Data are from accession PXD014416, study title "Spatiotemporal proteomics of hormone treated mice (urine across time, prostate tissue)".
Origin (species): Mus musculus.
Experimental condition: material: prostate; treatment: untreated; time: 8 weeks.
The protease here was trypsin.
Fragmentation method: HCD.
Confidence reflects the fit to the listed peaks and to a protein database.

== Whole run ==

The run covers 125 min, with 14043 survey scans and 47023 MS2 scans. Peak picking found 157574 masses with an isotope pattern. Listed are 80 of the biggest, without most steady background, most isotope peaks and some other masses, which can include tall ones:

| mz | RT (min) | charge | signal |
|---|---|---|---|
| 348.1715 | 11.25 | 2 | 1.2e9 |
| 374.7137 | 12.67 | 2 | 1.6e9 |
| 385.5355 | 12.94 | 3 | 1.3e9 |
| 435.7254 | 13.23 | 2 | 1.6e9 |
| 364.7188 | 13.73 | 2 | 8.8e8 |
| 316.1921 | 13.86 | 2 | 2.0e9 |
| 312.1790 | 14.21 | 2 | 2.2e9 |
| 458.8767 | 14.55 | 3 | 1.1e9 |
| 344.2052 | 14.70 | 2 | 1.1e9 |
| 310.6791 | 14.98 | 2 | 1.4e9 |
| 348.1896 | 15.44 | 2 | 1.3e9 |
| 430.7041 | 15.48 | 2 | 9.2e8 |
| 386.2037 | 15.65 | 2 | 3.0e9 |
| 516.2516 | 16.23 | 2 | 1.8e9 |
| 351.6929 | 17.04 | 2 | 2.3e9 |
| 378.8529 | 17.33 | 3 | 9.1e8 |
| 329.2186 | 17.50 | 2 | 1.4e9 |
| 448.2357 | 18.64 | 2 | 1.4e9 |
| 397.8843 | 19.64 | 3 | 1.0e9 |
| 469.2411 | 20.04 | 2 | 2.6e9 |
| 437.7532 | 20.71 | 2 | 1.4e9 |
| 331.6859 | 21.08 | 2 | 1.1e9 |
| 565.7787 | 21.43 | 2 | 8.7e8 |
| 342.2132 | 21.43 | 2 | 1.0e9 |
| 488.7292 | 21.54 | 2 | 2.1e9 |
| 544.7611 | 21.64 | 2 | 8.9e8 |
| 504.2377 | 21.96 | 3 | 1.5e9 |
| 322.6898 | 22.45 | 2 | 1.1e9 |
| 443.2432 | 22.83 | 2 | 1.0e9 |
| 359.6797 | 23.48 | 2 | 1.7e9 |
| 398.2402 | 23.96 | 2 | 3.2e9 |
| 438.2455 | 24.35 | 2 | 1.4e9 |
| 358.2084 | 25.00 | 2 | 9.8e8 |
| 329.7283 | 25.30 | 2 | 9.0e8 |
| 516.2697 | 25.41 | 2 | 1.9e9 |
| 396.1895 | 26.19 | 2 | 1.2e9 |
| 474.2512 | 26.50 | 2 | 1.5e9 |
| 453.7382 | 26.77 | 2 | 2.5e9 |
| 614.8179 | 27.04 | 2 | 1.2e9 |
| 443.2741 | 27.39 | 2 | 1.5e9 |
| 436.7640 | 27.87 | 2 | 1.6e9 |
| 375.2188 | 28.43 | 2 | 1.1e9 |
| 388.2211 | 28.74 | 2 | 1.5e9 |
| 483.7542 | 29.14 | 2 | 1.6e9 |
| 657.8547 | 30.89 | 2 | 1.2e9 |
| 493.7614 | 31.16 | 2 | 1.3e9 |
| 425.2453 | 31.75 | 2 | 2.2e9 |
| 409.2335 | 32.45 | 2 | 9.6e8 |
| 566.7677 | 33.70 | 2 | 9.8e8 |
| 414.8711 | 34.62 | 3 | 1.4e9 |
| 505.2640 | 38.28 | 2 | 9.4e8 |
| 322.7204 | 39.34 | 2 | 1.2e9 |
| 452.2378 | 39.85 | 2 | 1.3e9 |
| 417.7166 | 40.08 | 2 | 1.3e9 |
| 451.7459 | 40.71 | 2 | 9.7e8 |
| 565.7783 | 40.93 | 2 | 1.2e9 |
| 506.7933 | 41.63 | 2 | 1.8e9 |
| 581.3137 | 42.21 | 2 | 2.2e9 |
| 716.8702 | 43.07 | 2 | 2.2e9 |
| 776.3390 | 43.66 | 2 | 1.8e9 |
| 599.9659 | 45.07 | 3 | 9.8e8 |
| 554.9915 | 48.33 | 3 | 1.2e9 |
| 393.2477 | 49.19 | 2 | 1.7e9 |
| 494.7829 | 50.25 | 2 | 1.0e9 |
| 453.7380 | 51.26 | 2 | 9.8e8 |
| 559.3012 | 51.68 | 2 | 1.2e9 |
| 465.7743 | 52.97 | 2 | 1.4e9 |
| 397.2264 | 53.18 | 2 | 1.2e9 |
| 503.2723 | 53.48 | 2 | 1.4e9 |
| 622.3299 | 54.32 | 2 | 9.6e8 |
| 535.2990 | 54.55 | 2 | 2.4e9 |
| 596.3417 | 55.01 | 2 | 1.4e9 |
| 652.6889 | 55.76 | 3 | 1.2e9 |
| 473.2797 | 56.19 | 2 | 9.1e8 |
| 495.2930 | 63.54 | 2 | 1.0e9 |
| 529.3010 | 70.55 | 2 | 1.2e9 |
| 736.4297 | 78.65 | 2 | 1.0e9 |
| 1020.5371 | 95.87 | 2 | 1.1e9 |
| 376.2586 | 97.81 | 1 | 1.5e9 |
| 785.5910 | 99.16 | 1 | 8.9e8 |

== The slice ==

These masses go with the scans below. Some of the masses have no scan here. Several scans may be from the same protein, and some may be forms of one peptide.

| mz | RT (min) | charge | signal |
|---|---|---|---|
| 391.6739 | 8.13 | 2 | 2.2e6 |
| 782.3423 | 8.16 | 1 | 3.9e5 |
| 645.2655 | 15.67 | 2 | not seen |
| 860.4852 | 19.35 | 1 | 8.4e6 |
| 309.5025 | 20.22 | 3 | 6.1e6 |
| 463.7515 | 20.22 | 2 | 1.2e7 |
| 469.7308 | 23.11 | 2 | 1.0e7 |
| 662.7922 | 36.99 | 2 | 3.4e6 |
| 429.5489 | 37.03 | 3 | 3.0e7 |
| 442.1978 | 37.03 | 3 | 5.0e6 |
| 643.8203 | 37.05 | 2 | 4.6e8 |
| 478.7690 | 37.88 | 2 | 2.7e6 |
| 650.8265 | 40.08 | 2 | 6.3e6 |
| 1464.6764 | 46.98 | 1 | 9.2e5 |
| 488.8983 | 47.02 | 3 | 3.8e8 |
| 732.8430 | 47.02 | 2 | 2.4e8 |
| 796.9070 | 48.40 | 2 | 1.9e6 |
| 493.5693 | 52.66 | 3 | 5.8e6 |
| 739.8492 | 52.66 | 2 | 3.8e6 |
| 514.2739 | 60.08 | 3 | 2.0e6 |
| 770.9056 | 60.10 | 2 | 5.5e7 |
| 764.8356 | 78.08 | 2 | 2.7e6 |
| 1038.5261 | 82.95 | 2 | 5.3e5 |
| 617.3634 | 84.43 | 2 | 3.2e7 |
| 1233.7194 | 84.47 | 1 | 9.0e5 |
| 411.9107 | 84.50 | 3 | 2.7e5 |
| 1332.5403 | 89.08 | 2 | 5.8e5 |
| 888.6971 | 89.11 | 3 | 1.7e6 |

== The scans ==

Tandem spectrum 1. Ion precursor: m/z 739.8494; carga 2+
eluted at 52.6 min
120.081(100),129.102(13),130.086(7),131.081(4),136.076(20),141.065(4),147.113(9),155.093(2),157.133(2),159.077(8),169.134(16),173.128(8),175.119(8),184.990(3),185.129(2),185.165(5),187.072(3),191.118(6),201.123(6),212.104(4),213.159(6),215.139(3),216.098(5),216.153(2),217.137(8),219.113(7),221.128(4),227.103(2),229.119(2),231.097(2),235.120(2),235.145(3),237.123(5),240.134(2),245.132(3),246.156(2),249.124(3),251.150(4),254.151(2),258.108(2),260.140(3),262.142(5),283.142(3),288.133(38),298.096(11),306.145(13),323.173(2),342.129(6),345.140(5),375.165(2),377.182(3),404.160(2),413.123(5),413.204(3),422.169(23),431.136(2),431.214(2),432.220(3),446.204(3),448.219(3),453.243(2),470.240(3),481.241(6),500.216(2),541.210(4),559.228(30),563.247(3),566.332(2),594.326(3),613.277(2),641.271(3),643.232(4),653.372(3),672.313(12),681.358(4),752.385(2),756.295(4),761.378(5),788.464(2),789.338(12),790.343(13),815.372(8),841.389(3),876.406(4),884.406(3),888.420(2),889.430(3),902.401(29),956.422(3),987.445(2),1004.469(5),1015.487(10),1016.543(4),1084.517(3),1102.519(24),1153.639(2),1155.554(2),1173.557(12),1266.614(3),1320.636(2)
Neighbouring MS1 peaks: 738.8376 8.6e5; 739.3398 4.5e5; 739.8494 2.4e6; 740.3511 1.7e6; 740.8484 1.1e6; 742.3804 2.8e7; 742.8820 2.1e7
Best candidate: GTFASLSE[Methyl]LHC[Carbamidomethyl]DK
Match confidence: fairly high
Source protein: Beta-globin (Hbb-bs, A8DUK4) (or a close relative)
Labelled peaks: immonium F = 120.081; y1-H2O = 129.102; y1-NH3 = 130.086; a2 = 131.081; b2-H2O = 141.065; y1 = 147.113; b2 = 159.077; internal SL-CO = 173.128; internal FA-CO = 191.118; internal SL = 201.123; internal FA = 219.113; internal TF-CO = 221.128; internal SE[Methyl] = 231.097; internal TF = 249.124; internal LH = 251.150; y2 = 262.142; b3-H2O = 288.133; internal HC[Carbamidomethyl] = 298.096; b3 = 306.145; b4 = 377.182; y3-H2O = 404.160; internal HC[Carbamidomethyl]D = 413.123; y3 = 422.169; internal SLSE[Methyl] = 431.214; b5-H2O = 446.204; internal SE[Methyl]LH = 481.241; y4 = 559.228; y5 = 672.313; y6 = 815.372; y7 = 902.401; y8 = 1015.487; y9-H2O = 1084.517; y9 = 1102.519; y10-H2O = 1155.554; y10 = 1173.557; y11 = 1320.636

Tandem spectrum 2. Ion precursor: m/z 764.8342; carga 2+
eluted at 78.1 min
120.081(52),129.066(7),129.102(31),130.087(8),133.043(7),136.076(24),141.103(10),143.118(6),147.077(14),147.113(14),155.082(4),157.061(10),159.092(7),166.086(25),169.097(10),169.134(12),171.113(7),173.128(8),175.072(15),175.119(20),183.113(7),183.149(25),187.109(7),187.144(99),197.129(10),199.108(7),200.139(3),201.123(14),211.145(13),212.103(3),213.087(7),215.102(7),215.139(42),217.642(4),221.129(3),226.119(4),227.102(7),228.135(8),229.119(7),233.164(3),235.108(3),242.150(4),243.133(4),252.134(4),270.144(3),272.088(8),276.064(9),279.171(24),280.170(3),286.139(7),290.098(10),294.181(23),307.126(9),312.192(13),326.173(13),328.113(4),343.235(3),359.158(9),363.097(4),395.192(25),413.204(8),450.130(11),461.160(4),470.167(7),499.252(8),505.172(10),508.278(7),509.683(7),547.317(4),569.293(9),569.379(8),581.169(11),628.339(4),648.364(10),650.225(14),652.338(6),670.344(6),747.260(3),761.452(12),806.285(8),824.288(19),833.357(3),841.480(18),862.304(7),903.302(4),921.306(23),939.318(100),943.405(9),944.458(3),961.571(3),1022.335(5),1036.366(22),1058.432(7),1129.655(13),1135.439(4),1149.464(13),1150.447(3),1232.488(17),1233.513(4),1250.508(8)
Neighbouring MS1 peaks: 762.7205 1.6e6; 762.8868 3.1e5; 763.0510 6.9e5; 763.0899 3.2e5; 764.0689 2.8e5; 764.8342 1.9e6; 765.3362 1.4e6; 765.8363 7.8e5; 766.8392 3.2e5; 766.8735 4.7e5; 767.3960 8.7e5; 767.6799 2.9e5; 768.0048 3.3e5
Best candidate: SSDC[Carbamidomethyl]MKDDPITLF
Match confidence: high
Source protein: Neutral alpha-glucosidase AB (Ganab, Q8BHN3)
Labelled peaks: immonium F = 120.081; immonium C(cam) = 133.043; a2 = 147.077; b2-H2O = 157.061; y1 = 166.086; b2 = 175.072; b3-H2O = 272.088; y2 = 279.171; b3 = 290.098; internal PIT-H2O = 294.181; internal PIT = 312.192; internal DPI = 326.173; internal DDP = 328.113; internal KDD = 359.158; internal SDC[Carbamidomethyl] = 363.097; b4 = 450.130; b8-H2O 2+ = 461.160; b8 2+ = 470.167; b9-H2O 2+ = 509.683; b5 = 581.169; b7-H2O = 806.285; b7 = 824.288; b8-H2O = 921.306; b8 = 939.318; b9 = 1036.366; b10 = 1149.464; b11-H2O = 1232.488; b11 = 1250.508

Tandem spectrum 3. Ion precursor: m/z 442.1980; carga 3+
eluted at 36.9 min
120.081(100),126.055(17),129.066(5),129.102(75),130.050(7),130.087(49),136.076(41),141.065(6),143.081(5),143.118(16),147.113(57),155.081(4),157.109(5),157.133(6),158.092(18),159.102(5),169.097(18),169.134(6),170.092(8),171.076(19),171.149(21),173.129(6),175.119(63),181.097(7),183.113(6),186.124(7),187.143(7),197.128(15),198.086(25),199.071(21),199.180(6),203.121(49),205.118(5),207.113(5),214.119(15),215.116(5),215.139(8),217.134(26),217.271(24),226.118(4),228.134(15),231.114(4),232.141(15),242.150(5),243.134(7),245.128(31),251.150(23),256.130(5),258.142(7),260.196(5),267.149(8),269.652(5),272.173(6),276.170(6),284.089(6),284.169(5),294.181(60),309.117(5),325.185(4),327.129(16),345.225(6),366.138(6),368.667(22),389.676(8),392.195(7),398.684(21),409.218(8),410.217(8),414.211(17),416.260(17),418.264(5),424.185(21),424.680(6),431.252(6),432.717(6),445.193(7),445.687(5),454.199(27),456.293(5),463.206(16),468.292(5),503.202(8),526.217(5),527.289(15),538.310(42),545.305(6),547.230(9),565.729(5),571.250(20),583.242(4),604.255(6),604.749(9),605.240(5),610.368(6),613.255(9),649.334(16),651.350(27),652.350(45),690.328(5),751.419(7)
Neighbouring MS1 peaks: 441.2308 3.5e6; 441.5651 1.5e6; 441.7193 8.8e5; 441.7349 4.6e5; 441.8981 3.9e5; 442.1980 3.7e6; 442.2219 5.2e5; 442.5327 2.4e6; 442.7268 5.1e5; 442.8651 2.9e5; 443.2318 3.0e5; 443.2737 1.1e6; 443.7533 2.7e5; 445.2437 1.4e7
Best candidate: VNADEVGGEALGR + a calcium ion in place of two protons (+37.947 Da) (site open)
Match confidence: fairly high
Source protein: Beta-globin (Hbb-bs, A8DUK4)
Labelled peaks: y1-H2O = 157.109; y1-NH3 = 158.092; y1 = 175.119; a2 = 186.124; b2 = 214.119; y2-NH3 = 215.116; y2 = 232.141; b3-H2O = 267.149; y3 = 345.225; y8-H2O 2+ = 389.676; y8 2+ = 398.684; y4 = 416.260; y9-H2O 2+ = 454.199; y9 2+ = 463.206; y11-H2O 2+ = 547.230; y12-H2O 2+ = 604.255; y12-NH3 2+ = 604.749; y12 2+ = 613.255

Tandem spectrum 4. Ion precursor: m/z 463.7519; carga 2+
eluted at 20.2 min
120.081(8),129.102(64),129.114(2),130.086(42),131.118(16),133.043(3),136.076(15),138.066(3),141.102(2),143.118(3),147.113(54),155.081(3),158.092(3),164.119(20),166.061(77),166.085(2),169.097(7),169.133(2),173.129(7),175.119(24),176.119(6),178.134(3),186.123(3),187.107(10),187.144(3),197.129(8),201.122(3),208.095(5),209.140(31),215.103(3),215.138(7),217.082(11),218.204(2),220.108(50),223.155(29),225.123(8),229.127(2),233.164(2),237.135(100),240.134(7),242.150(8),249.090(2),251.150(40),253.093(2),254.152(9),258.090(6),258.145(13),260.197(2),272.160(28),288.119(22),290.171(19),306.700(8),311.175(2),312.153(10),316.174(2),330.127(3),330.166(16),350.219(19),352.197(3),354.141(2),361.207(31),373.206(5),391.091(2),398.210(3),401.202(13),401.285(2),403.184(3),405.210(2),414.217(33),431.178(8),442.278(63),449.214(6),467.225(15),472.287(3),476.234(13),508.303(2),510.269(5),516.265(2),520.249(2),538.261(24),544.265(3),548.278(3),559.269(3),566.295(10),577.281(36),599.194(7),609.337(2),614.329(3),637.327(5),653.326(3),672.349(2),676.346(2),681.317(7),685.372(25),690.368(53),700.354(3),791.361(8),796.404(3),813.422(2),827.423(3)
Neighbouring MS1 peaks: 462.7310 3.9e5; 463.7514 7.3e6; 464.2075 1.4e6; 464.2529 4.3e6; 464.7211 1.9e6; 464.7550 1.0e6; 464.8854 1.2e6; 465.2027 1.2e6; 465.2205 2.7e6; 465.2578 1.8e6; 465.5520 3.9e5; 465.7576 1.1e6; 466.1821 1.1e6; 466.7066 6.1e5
Best candidate: VHLTDAE[Methyl]K
Match confidence: fairly high
Source protein: Beta-globin (Hbb-bs, A8DUK4) (or a close relative)
Labelled peaks: y1-H2O = 129.102; y1-NH3 = 130.086; y1 = 147.113; a2 = 209.140; b2 = 237.135; y2-H2O = 272.160; internal TDA = 288.119; y2 = 290.171; internal LTD-H2O = 312.153; internal DAE[Methyl] = 330.127; internal LTD = 330.166; b3 = 350.219; internal HLT = 352.197; y3 = 361.207; internal LTDA = 401.202; y7-H2O 2+ = 405.210; y7 2+ = 414.217; internal TDAE[Methyl] = 431.178; internal HLTD = 467.225; y4 = 476.234; b5-H2O = 548.278; y5-H2O = 559.269; b5 = 566.295; y5 = 577.281; a6 = 609.337; b6 = 637.327; y6-H2O = 672.349; y6 = 690.368; y7 = 827.423

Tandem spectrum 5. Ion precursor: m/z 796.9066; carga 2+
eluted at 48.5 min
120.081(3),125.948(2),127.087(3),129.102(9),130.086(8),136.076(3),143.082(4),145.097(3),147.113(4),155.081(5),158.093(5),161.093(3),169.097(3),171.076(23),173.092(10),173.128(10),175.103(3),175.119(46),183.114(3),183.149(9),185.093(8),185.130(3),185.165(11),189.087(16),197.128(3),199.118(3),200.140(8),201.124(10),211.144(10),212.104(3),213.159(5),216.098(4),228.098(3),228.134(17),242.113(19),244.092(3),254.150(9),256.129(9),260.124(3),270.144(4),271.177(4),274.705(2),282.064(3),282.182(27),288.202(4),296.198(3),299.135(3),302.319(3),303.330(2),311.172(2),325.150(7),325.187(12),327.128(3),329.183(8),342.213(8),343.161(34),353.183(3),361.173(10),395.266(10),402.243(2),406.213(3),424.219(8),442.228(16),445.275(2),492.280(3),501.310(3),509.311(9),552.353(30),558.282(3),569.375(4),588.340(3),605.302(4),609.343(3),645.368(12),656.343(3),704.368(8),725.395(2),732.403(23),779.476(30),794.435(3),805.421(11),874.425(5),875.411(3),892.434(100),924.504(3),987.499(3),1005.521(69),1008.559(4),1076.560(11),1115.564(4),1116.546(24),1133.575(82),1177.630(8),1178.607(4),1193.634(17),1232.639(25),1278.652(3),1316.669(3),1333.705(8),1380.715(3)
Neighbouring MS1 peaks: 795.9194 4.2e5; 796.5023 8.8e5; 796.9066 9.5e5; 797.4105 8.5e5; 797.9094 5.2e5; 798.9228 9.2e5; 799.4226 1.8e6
Best candidate: STATVQIC[Carbamidomethyl]SGSVNLR
Match confidence: high
Source protein: Protein odr-4 homolog (Odr4, Q4PJX1)
Labelled peaks: internal TA-CO = 145.097; internal TA-H2O = 155.081; y1-NH3 = 158.093; a2 = 161.093; b2-H2O = 171.076; internal TA = 173.092; internal TV-CO = 173.128; y1 = 175.119; internal TV-H2O = 183.114; b2 = 189.087; internal VQ-CO = 200.140; internal TV = 201.124; internal VQ = 228.134; b3-H2O = 242.113; b3 = 260.124; y2-NH3 = 271.177; y2 = 288.202; internal TVQ-H2O = 311.172; internal TVQ = 329.183; b4-H2O = 343.161; b4 = 361.173; y3 = 402.243; b5-H2O = 442.228; y4 = 501.310; y10-H2O 2+ = 558.282; y5 = 588.340; y6 = 645.368; y7 = 732.403; y8-H2O = 874.425; y8-NH3 = 875.411; y8 = 892.434; y9-H2O = 987.499; y9 = 1005.521; y10-H2O = 1115.564; y10-NH3 = 1116.546; y10 = 1133.575; y11 = 1232.639; y12-NH3 = 1316.669; y12 = 1333.705

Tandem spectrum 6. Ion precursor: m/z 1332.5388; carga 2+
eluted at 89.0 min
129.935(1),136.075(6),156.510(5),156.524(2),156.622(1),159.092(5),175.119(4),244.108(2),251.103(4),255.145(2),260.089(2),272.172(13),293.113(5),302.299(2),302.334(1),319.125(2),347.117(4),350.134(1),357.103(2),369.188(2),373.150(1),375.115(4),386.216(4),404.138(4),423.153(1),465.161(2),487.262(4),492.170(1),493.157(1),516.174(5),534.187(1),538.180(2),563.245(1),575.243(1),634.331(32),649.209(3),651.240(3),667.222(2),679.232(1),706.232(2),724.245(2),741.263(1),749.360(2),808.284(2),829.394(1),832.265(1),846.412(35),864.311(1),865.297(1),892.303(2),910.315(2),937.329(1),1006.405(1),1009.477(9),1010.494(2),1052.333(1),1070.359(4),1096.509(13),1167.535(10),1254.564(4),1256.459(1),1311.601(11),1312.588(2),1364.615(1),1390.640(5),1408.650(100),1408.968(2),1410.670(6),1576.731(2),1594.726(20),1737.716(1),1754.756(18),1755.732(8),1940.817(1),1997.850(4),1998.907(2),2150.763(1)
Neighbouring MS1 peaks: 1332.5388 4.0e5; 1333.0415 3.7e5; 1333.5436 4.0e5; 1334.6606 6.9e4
Best candidate: DGSDYEGWC[Carbamidomethyl]WPGSASYPDFTNPR
Match confidence: high
Source protein: Neutral alpha-glucosidase AB (Ganab, Q8BHN3)
Labelled peaks: immonium Y = 136.075; immonium W = 159.092; y1 = 175.119; internal GW = 244.108; internal SY = 251.103; y2-NH3 = 255.145; b3 = 260.089; y2 = 272.172; internal YE = 293.113; internal WC[Carbamidomethyl]-CO = 319.125; internal WC[Carbamidomethyl] = 347.117; internal YEG = 350.134; b4-H2O = 357.103; y3-NH3 = 369.188; internal EGW = 373.150; b4 = 375.115; y3 = 386.216; internal GWC[Carbamidomethyl] = 404.138; internal GSDY = 423.153; internal DYEG = 465.161; y4 = 487.262; b5 = 538.180; internal PGSASY = 563.245; internal PDFTN = 575.243; y5 = 634.331; b6-H2O = 649.209; b6 = 667.222; b7-H2O = 706.232; b7 = 724.245; y6 = 749.360; y7-NH3 = 829.394; y7 = 846.412; b8-H2O = 892.303; b8 = 910.315; y8 = 1009.477; b9-H2O = 1052.333; b9 = 1070.359; y9 = 1096.509; y10 = 1167.535; y11 = 1254.564; y12 = 1311.601; y13-H2O = 1390.640; y13 = 1408.650; y14-H2O = 1576.731; y14 = 1594.726; y15-NH3 = 1737.716; y15 = 1754.756; y16 = 1940.817; y17 = 1997.850

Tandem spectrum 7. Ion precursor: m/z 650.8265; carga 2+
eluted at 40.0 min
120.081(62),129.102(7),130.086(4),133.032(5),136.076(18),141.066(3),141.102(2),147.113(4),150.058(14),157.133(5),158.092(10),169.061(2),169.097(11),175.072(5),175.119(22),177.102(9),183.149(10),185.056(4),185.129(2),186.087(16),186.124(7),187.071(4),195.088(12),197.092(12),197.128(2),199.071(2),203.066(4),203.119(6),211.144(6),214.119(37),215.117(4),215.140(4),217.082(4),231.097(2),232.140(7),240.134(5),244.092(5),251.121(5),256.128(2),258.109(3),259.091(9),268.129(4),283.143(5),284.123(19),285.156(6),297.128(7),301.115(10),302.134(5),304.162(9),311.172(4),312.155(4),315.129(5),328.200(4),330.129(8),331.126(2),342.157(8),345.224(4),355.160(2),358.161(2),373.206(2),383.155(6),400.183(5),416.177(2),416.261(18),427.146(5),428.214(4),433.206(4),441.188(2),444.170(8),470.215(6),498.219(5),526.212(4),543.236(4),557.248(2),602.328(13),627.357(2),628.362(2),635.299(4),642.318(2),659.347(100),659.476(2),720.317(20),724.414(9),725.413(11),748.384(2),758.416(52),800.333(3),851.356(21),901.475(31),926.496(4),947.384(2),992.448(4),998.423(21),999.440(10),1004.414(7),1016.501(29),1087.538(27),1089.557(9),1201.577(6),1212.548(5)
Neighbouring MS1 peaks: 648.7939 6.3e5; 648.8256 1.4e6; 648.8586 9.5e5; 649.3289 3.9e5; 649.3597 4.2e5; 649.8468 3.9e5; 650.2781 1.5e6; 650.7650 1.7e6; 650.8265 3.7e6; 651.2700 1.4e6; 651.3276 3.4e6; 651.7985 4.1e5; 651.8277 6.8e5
Compared with scan 3, this peptide measures about 23.93 Da lighter. Shared peaks include that scan's b2, y1, y2, y3 and y4.
Best candidate: VNADE[Methyl]VGGEALGR
Match confidence: fairly high
Source protein: Beta-globin (Hbb-bs, A8DUK4)
Labelled peaks: internal AL-CO = 157.133; y1-NH3 = 158.092; y1 = 175.119; internal AL = 185.129; internal NA = 186.087; a2 = 186.124; internal AD = 187.071; b2-NH3 = 197.092; b2 = 214.119; y2-NH3 = 215.117; internal DE[Methyl]-CO = 231.097; y2 = 232.140; internal GGE = 244.092; internal GEA = 258.109; internal DE[Methyl] = 259.091; b3-NH3 = 268.129; b3 = 285.156; internal NAD = 301.115; internal GGEA = 315.129; y3-NH3 = 328.200; internal ADE[Methyl] = 330.129; y3 = 345.224; internal DE[Methyl]V = 358.161; b4-NH3 = 383.155; b4 = 400.183; y4 = 416.261; internal NADE[Methyl] = 444.170; b5-NH3 = 526.212; b5 = 543.236; y6 = 602.328; y7 = 659.347; y8 = 758.416; y9 = 901.475; y10 = 1016.501; y11 = 1087.538; y12 = 1201.577

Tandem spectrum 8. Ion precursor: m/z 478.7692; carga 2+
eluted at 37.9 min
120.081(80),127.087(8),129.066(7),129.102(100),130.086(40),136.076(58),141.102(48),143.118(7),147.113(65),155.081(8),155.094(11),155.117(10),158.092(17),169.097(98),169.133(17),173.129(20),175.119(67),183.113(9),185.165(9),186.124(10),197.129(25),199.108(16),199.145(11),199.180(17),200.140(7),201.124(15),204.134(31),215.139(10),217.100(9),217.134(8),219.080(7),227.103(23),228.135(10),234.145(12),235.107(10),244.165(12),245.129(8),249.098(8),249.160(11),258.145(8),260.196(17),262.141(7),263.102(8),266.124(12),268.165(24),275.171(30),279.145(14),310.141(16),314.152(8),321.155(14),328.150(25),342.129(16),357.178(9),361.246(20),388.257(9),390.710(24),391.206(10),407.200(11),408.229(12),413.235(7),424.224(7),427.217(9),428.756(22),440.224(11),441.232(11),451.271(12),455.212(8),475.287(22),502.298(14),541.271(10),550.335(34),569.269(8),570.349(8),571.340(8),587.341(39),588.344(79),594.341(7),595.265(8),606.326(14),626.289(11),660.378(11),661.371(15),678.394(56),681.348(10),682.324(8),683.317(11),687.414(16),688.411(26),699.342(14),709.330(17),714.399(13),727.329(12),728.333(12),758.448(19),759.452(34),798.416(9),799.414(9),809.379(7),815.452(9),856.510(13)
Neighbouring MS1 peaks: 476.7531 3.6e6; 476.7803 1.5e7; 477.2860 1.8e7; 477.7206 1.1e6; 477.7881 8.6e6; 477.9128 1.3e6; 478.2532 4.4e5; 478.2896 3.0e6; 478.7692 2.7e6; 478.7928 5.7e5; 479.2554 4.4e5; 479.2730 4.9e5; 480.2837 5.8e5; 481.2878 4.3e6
Best candidate: [Acetyl]-VHQVLYR
Match confidence: high
Source protein: Thiosulfate sulfurtransferase (Tst, P52196)
Labelled peaks: immonium Y = 136.076; y1-NH3 = 158.092; y1 = 175.119; b4-NH3 2+ = 245.129; b2 = 279.145; y2-NH3 = 321.155; b3 = 407.200; y6 2+ = 408.229; y3 = 451.271; y4 = 550.335; y5-NH3 = 661.371; y5 = 678.394; y6 = 815.452

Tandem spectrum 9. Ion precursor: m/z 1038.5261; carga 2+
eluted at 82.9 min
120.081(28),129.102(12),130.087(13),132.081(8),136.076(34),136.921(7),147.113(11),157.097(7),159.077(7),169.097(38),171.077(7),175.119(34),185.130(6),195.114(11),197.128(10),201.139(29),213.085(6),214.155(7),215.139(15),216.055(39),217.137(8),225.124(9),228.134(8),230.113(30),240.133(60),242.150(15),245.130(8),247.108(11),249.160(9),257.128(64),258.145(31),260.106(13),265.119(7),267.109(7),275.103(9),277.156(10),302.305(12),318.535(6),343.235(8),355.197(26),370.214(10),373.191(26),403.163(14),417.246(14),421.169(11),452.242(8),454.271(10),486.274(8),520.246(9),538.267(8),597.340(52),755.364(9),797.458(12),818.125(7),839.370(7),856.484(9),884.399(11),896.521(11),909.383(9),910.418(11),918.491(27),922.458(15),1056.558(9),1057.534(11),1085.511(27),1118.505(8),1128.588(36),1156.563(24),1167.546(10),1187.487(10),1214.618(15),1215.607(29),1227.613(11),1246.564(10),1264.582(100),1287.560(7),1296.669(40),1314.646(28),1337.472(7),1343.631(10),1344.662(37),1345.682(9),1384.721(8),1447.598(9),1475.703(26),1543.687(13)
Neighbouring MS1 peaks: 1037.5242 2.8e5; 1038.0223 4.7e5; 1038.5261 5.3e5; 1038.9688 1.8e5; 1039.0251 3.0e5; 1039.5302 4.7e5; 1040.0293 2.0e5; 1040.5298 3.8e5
Best candidate: no peptide assigned

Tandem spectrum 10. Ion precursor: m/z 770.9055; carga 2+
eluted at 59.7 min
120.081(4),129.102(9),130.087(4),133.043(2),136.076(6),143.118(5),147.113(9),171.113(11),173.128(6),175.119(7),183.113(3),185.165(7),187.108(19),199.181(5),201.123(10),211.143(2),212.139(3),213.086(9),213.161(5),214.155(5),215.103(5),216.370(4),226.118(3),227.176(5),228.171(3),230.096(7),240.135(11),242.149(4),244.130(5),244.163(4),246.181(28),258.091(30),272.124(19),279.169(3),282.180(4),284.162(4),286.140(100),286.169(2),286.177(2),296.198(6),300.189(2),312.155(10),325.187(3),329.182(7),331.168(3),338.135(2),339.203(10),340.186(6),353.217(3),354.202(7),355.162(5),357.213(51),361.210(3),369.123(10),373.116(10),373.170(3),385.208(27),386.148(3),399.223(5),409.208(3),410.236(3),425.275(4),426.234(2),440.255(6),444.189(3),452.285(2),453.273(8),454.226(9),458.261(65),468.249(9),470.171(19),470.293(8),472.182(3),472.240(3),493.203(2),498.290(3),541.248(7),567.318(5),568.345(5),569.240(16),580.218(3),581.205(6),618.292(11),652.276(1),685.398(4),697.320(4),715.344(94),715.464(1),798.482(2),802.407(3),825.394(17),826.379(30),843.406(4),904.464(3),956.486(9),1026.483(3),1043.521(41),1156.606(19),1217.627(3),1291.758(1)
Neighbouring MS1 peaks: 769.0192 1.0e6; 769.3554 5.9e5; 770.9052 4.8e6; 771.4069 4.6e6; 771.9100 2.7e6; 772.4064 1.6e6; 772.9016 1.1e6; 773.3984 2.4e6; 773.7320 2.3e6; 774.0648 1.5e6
Best candidate: LGDVISIQPC[Carbamidomethyl]PDVK
Match confidence: high
Source protein: Transitional endoplasmic reticulum ATPase (Vcp, Q01853)
Labelled peaks: y1-H2O = 129.102; y1-NH3 = 130.087; immonium C(cam) = 133.043; a2 = 143.118; y1 = 147.113; b2 = 171.113; internal IS-CO = 173.128; internal IS-H2O = 183.113; internal VI-CO = 185.165; internal DV-CO = 187.108; internal IS = 201.123; internal PD = 213.086; internal VI = 213.161; internal IQ-CO = 214.155; internal DV = 215.103; internal QP = 226.118; y2-H2O = 228.171; internal PC[Carbamidomethyl]-CO = 230.096; internal IQ = 242.149; y2 = 246.181; internal PC[Carbamidomethyl] = 258.091; internal GDV = 272.124; internal VIS-H2O = 282.180; b3 = 286.140; internal VIS = 300.189; internal PDV = 312.155; internal SIQ = 329.182; internal IQP = 339.203; a4 = 357.213; y3 = 361.210; internal C[Carbamidomethyl]PD = 373.116; b4 = 385.208; internal QPC[Carbamidomethyl] = 386.148; internal SIQP = 426.234; y4-H2O = 440.255; y4 = 458.261; internal PC[Carbamidomethyl]PD = 470.171; b5 = 498.290; b6-H2O = 567.318; internal PC[Carbamidomethyl]PDV = 569.240; y5 = 618.292; y6 = 715.344; y7-H2O = 825.394; y7-NH3 = 826.379; y7 = 843.406; y8 = 956.486; y9-NH3 = 1026.483; y9 = 1043.521; y10 = 1156.606

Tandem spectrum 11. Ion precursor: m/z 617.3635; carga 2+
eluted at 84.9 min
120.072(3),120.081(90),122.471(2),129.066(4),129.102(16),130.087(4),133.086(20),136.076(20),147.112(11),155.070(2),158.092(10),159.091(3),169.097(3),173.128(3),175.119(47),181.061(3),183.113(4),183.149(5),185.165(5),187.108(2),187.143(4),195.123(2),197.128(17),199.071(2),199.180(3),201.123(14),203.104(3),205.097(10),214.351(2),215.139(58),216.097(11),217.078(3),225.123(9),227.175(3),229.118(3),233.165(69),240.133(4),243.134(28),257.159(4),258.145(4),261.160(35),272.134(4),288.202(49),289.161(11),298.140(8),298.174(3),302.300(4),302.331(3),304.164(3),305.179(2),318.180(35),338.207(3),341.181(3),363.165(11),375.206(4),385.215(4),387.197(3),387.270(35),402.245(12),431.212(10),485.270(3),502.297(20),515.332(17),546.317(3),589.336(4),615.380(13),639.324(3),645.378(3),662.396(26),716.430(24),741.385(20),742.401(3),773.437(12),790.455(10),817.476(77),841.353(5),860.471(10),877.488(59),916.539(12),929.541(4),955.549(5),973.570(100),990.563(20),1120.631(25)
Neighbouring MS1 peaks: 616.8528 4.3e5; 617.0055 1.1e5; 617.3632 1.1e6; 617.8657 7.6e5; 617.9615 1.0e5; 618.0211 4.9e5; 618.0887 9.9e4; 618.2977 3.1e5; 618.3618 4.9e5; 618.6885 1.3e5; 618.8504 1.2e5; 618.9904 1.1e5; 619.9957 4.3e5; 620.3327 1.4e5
Best candidate: IFGVTTLDIVR
Match confidence: high
Source protein: Malate dehydrogenase, mitochondrial (Mdh2, P08249)
Labelled peaks: immonium F = 120.081; y1-NH3 = 158.092; internal VT-CO = 173.128; y1 = 175.119; internal VT-H2O = 183.113; internal TL-CO = 187.143; internal TL-H2O = 197.128; internal VT = 201.123; internal TT = 203.104; internal FG = 205.097; internal TL = 215.139; internal LD = 229.118; a2 = 233.165; internal GVT-H2O = 240.133; y2-NH3 = 257.159; internal GVT = 258.145; b2 = 261.160; internal FGV = 304.164; b3 = 318.180; y3 = 387.270; internal TTLD = 431.212; y4-NH3 = 485.270; y4 = 502.297; y5 = 615.380; y6 = 716.430; y7 = 817.476; y8 = 916.539; y9-H2O = 955.549; y9 = 973.570; y10 = 1120.631

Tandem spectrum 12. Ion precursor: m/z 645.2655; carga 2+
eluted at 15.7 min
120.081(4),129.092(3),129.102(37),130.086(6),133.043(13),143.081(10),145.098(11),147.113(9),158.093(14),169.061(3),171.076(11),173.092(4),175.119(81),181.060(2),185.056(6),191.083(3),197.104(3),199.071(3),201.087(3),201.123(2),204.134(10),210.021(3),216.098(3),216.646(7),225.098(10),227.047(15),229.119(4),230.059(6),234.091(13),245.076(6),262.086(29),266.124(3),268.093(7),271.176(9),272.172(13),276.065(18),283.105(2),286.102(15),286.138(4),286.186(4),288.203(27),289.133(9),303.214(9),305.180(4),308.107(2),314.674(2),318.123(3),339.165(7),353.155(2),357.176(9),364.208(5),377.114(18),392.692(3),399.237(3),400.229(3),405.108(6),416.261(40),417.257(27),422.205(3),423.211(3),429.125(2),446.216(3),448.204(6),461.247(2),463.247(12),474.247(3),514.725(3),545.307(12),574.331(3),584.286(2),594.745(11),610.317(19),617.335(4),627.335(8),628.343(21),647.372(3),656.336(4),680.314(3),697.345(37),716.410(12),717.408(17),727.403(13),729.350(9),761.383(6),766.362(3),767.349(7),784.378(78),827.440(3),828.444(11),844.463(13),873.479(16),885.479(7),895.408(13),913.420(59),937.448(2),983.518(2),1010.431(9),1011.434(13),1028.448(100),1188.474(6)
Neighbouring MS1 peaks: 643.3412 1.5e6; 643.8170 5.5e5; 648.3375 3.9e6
Best candidate: TC[Carbamidomethyl]DESSFC[Carbamidomethyl]KR
Match confidence: high
Source protein: Neutral alpha-glucosidase AB (Ganab, Q8BHN3)
Labelled peaks: immonium F = 120.081; immonium C(cam) = 133.043; y1-NH3 = 158.093; y1 = 175.119; a2 = 234.091; internal DE = 245.076; b2 = 262.086; internal C[Carbamidomethyl]D = 276.065; y2-NH3 = 286.186; internal C[Carbamidomethyl]K = 289.133; y2 = 303.214; internal FC[Carbamidomethyl] = 308.107; b3 = 377.114; y6 2+ = 392.692; internal C[Carbamidomethyl]DE = 405.108; y3-NH3 = 446.216; y7-H2O 2+ = 448.204; y3 = 463.247; y8 2+ = 514.725; y9 2+ = 594.745; y4 = 610.317; y5-NH3 = 680.314; y5 = 697.345; y6-H2O = 766.362; y6-NH3 = 767.349; y6 = 784.378; y7-H2O = 895.408; y7 = 913.420; y8-H2O = 1010.431; y8 = 1028.448; y9 = 1188.474

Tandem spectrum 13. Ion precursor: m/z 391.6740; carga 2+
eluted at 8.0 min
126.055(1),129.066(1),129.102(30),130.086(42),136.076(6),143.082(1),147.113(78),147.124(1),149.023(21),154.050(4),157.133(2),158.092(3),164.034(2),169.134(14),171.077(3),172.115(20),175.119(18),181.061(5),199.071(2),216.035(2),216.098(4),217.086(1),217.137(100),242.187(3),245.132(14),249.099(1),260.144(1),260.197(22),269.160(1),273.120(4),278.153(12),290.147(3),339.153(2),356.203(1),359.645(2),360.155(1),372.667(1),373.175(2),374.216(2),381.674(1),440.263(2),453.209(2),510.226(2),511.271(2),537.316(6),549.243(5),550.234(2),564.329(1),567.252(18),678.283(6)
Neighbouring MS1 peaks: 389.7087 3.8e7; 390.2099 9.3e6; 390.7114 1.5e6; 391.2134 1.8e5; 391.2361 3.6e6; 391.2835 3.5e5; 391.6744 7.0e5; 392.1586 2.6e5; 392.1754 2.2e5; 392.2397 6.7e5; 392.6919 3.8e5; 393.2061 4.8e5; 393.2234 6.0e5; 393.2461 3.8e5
Best candidate: SQGGYDR
Match confidence: high
Source protein: RNA-binding protein 3 (Rbm3, O89086)
Labelled peaks: immonium Y = 136.076; y1-NH3 = 158.092; y1 = 175.119; b2-NH3 = 199.071; b2 = 216.098; b3 = 273.120; y2 = 290.147; y6-H2O 2+ = 339.153; y3 = 453.209; y4 = 510.226; y5-H2O = 549.243; y5 = 567.252; y6-NH3 = 678.283

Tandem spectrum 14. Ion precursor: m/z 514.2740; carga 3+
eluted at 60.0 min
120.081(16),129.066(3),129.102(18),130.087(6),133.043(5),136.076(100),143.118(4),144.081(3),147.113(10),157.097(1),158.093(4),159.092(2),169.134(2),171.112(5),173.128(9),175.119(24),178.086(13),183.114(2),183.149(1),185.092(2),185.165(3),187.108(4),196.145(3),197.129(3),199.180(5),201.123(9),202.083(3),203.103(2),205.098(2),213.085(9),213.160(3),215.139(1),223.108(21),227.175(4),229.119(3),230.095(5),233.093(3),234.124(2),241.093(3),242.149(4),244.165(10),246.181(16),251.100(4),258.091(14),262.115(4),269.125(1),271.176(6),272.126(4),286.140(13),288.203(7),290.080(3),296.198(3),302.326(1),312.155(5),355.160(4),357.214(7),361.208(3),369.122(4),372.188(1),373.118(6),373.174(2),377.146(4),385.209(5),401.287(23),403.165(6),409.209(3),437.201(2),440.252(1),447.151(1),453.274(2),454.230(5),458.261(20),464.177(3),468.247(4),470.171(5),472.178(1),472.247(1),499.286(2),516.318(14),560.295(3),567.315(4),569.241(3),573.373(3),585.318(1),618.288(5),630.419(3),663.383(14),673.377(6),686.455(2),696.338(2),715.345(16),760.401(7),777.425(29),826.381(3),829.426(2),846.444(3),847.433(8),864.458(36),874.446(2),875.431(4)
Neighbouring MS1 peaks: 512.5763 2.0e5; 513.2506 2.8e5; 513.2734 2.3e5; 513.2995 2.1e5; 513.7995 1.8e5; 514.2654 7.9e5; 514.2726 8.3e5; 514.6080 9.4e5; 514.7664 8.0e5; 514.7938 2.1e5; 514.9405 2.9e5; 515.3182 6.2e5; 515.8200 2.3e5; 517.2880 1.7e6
The same neutral mass as scan 10, in a different charge state and at about the same time. Recurring here: scan 10's b3, b4, y1, y2, y3, y4, y5 and y6.
Best candidate: LGDVISIQPC[Carbamidomethyl]PDVK
Match confidence: high
Source protein: Transitional endoplasmic reticulum ATPase (Vcp, Q01853)
Labelled peaks: y1-H2O = 129.102; y1-NH3 = 130.087; immonium C(cam) = 133.043; a2 = 143.118; y1 = 147.113; b2 = 171.112; y2 = 246.181; b3 = 286.140; a4 = 357.214; y3 = 361.208; b4 = 385.209; y4-H2O = 440.252; y4 = 458.261; b6-H2O = 567.315; b6 = 585.318; y5 = 618.288; y6 = 715.345; y7-NH3 = 826.381
Probable co-eluting peptide: YSNFDILR [z=2] - y1 = 175.119; y2 = 288.203; y3 = 401.287; y4 = 516.318; y5 = 663.383; y6 = 777.425; y7 = 864.458

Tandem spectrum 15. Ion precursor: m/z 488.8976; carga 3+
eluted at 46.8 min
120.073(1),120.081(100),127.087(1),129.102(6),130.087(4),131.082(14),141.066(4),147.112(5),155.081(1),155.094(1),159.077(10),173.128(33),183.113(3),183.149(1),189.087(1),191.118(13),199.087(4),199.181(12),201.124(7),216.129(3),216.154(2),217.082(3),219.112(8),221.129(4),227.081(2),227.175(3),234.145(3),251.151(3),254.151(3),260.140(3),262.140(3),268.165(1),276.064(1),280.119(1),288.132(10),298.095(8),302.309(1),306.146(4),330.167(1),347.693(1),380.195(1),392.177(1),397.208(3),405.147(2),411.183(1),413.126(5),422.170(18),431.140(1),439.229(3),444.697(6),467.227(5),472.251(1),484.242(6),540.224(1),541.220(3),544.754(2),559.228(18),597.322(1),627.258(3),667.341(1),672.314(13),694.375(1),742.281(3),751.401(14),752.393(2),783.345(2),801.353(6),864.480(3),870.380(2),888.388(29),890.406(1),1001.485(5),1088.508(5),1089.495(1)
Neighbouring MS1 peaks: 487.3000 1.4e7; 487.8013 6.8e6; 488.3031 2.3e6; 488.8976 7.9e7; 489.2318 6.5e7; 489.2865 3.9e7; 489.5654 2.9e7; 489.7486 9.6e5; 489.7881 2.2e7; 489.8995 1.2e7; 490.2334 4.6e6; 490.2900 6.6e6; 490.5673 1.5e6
Against scan 1, this peptide measures about 14.01 Da lighter. The peaks in common include scan 1's b2, b3, y1, y2, y3, y4 and y5. Shifted by that mass: scan 1's y6 to 801.353, y7 to 888.388, y9 to 1088.508.
Best candidate: GTFASLSELHC[Carbamidomethyl]DK
Match confidence: high
Source protein: Beta-globin (Hbb-bs, A8DUK4) (or a close relative)
Labelled peaks: immonium F = 120.081; y1-H2O = 129.102; y1-NH3 = 130.087; a2 = 131.082; b2-H2O = 141.066; y1 = 147.112; b2 = 159.077; internal SL-CO = 173.128; internal SL-H2O = 183.113; internal SE-CO = 189.087; internal FA-CO = 191.118; internal SL = 201.124; internal SE = 217.082; internal FA = 219.112; internal LH = 251.151; y2 = 262.140; internal C[Carbamidomethyl]D = 276.064; y4 2+ = 280.119; b3-H2O = 288.132; internal HC[Carbamidomethyl] = 298.095; b3 = 306.146; internal LSE = 330.167; internal ELH = 380.195; y6-H2O 2+ = 392.177; y3-NH3 = 405.147; internal LHC[Carbamidomethyl] = 411.183; internal HC[Carbamidomethyl]D = 413.126; y3 = 422.170; y7 2+ = 444.697; internal SELH = 467.227; internal ELHC[Carbamidomethyl] = 540.224; y4-H2O = 541.220; y9 2+ = 544.754; y4 = 559.228; y5 = 672.314; y6-H2O = 783.345; y6 = 801.353; y7-H2O = 870.380; y7 = 888.388; y9 = 1088.508

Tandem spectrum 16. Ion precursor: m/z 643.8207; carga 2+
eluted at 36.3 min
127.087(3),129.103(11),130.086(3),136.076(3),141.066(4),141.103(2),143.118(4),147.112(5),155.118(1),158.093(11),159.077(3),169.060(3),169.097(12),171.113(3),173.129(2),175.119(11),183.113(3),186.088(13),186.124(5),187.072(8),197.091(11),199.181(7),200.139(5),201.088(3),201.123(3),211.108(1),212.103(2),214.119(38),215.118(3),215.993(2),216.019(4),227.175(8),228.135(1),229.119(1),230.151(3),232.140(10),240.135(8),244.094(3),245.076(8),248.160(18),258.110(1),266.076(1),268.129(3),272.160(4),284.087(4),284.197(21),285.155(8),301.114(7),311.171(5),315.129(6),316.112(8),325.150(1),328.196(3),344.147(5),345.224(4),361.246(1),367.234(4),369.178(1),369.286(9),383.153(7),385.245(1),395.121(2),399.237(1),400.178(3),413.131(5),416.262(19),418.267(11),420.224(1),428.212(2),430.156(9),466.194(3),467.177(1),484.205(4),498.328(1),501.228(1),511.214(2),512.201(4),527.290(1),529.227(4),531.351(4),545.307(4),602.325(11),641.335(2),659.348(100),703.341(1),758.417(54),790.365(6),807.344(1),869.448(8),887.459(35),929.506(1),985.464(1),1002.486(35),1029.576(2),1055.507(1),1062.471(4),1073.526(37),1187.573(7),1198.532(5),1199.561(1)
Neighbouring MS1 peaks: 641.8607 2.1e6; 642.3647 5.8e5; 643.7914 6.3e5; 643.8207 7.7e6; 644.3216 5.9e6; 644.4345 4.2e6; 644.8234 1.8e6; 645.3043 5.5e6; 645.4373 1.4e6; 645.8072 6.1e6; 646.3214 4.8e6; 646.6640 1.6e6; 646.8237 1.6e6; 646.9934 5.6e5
Against scan 7, the neutral mass is about 14.01 Da lighter. Shared peaks include that scan's b4, y1, y2, y3, y4, y6, y7 and y8. Moved by the same mass: that scan's b5 to 529.227, y9 to 887.459, y10 to 1002.486, y11 to 1073.526, y12 to 1187.573.
Best candidate: VNADEVGGEALGR
Match confidence: high
Source protein: Beta-globin (Hbb-bs, A8DUK4)
Labelled peaks: internal LG-CO = 143.118; y1-NH3 = 158.093; internal AD-CO = 159.077; internal LG = 171.113; y1 = 175.119; internal NA = 186.088; a2 = 186.124; internal AD = 187.072; b2-NH3 = 197.091; internal EA = 201.088; internal EV-CO = 201.123; internal EV-H2O = 211.108; b2 = 214.119; y2-NH3 = 215.118; internal EV = 229.119; y2 = 232.140; internal GGE = 244.094; internal DE = 245.076; internal GEA = 258.110; b3-NH3 = 268.129; b3 = 285.155; internal NAD = 301.114; internal GGEA = 315.129; internal ADE = 316.112; y3-NH3 = 328.196; internal DEV = 344.147; y3 = 345.224; b4-NH3 = 383.153; y4-NH3 = 399.237; b4 = 400.178; y4 = 416.262; internal NADE = 430.156; a5 = 501.228; b5-H2O = 511.214; b5-NH3 = 512.201; y5-H2O = 527.290; b5 = 529.227; y5 = 545.307; y6 = 602.325; y7-H2O = 641.335; y7 = 659.348; y8 = 758.417; y9-H2O = 869.448; y9 = 887.459; y10-NH3 = 985.464; y10 = 1002.486; b11 = 1055.507; y11 = 1073.526; y12 = 1187.573

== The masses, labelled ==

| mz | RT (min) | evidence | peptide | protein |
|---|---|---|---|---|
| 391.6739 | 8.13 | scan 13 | SQGGYDR | Rbm3 |
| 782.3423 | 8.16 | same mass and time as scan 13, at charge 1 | SQGGYDR | Rbm3 |
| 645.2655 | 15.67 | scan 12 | TC[Carbamidomethyl]DESSFC[Carbamidomethyl]KR | Ganab |
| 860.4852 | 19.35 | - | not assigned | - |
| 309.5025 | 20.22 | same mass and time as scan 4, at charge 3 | VHLTDAE[Methyl]K | Hbb-bs (or a close relative) |
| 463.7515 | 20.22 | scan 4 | VHLTDAE[Methyl]K | Hbb-bs (or a close relative) |
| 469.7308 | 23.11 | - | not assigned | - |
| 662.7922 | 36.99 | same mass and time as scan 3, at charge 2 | VNADEVGGEALGR + a calcium ion in place of two protons (+37.947 Da) (site open) | Hbb-bs |
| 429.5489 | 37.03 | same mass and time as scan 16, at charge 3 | VNADEVGGEALGR | Hbb-bs |
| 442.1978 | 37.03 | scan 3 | VNADEVGGEALGR + a calcium ion in place of two protons (+37.947 Da) (site open) | Hbb-bs |
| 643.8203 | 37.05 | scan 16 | VNADEVGGEALGR | Hbb-bs |
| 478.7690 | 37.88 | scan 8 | [Acetyl]-VHQVLYR | Tst |
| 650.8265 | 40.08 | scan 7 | VNADE[Methyl]VGGEALGR | Hbb-bs |
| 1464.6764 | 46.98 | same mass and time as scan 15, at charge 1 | GTFASLSELHC[Carbamidomethyl]DK | Hbb-bs (or a close relative) |
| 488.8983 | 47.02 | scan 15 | GTFASLSELHC[Carbamidomethyl]DK | Hbb-bs (or a close relative) |
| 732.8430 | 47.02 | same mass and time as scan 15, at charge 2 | GTFASLSELHC[Carbamidomethyl]DK | Hbb-bs (or a close relative) |
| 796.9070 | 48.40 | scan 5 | STATVQIC[Carbamidomethyl]SGSVNLR | Odr4 |
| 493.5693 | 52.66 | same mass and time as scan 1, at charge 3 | GTFASLSE[Methyl]LHC[Carbamidomethyl]DK | Hbb-bs (or a close relative) |
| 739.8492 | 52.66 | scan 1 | GTFASLSE[Methyl]LHC[Carbamidomethyl]DK | Hbb-bs (or a close relative) |
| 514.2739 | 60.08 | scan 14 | LGDVISIQPC[Carbamidomethyl]PDVK | Vcp |
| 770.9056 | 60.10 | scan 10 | LGDVISIQPC[Carbamidomethyl]PDVK | Vcp |
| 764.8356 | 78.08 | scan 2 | SSDC[Carbamidomethyl]MKDDPITLF | Ganab |
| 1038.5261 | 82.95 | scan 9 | not assigned | - |
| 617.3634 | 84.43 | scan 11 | IFGVTTLDIVR | Mdh2 |
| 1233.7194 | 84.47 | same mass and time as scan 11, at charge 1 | IFGVTTLDIVR | Mdh2 |
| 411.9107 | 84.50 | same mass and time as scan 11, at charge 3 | IFGVTTLDIVR | Mdh2 |
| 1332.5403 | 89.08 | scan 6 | DGSDYEGWC[Carbamidomethyl]WPGSASYPDFTNPR | Ganab |
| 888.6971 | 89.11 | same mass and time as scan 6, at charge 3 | DGSDYEGWC[Carbamidomethyl]WPGSASYPDFTNPR | Ganab |

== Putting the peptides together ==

- Scans 1, 3, 4, 7, 15 and 16: 3 peptides of Beta-globin (Hbb-bs, A8DUK4). These scans cover residues 2-9, 19-31 and 84-96 of its 147 residues. 2 of the peptides could also come from a close relative.
- Scans 2, 6 and 12: 3 peptides of Neutral alpha-glucosidase AB (Ganab, Q8BHN3). These scans cover residues 40-49, 494-516 and 819-831 of its 944 residues.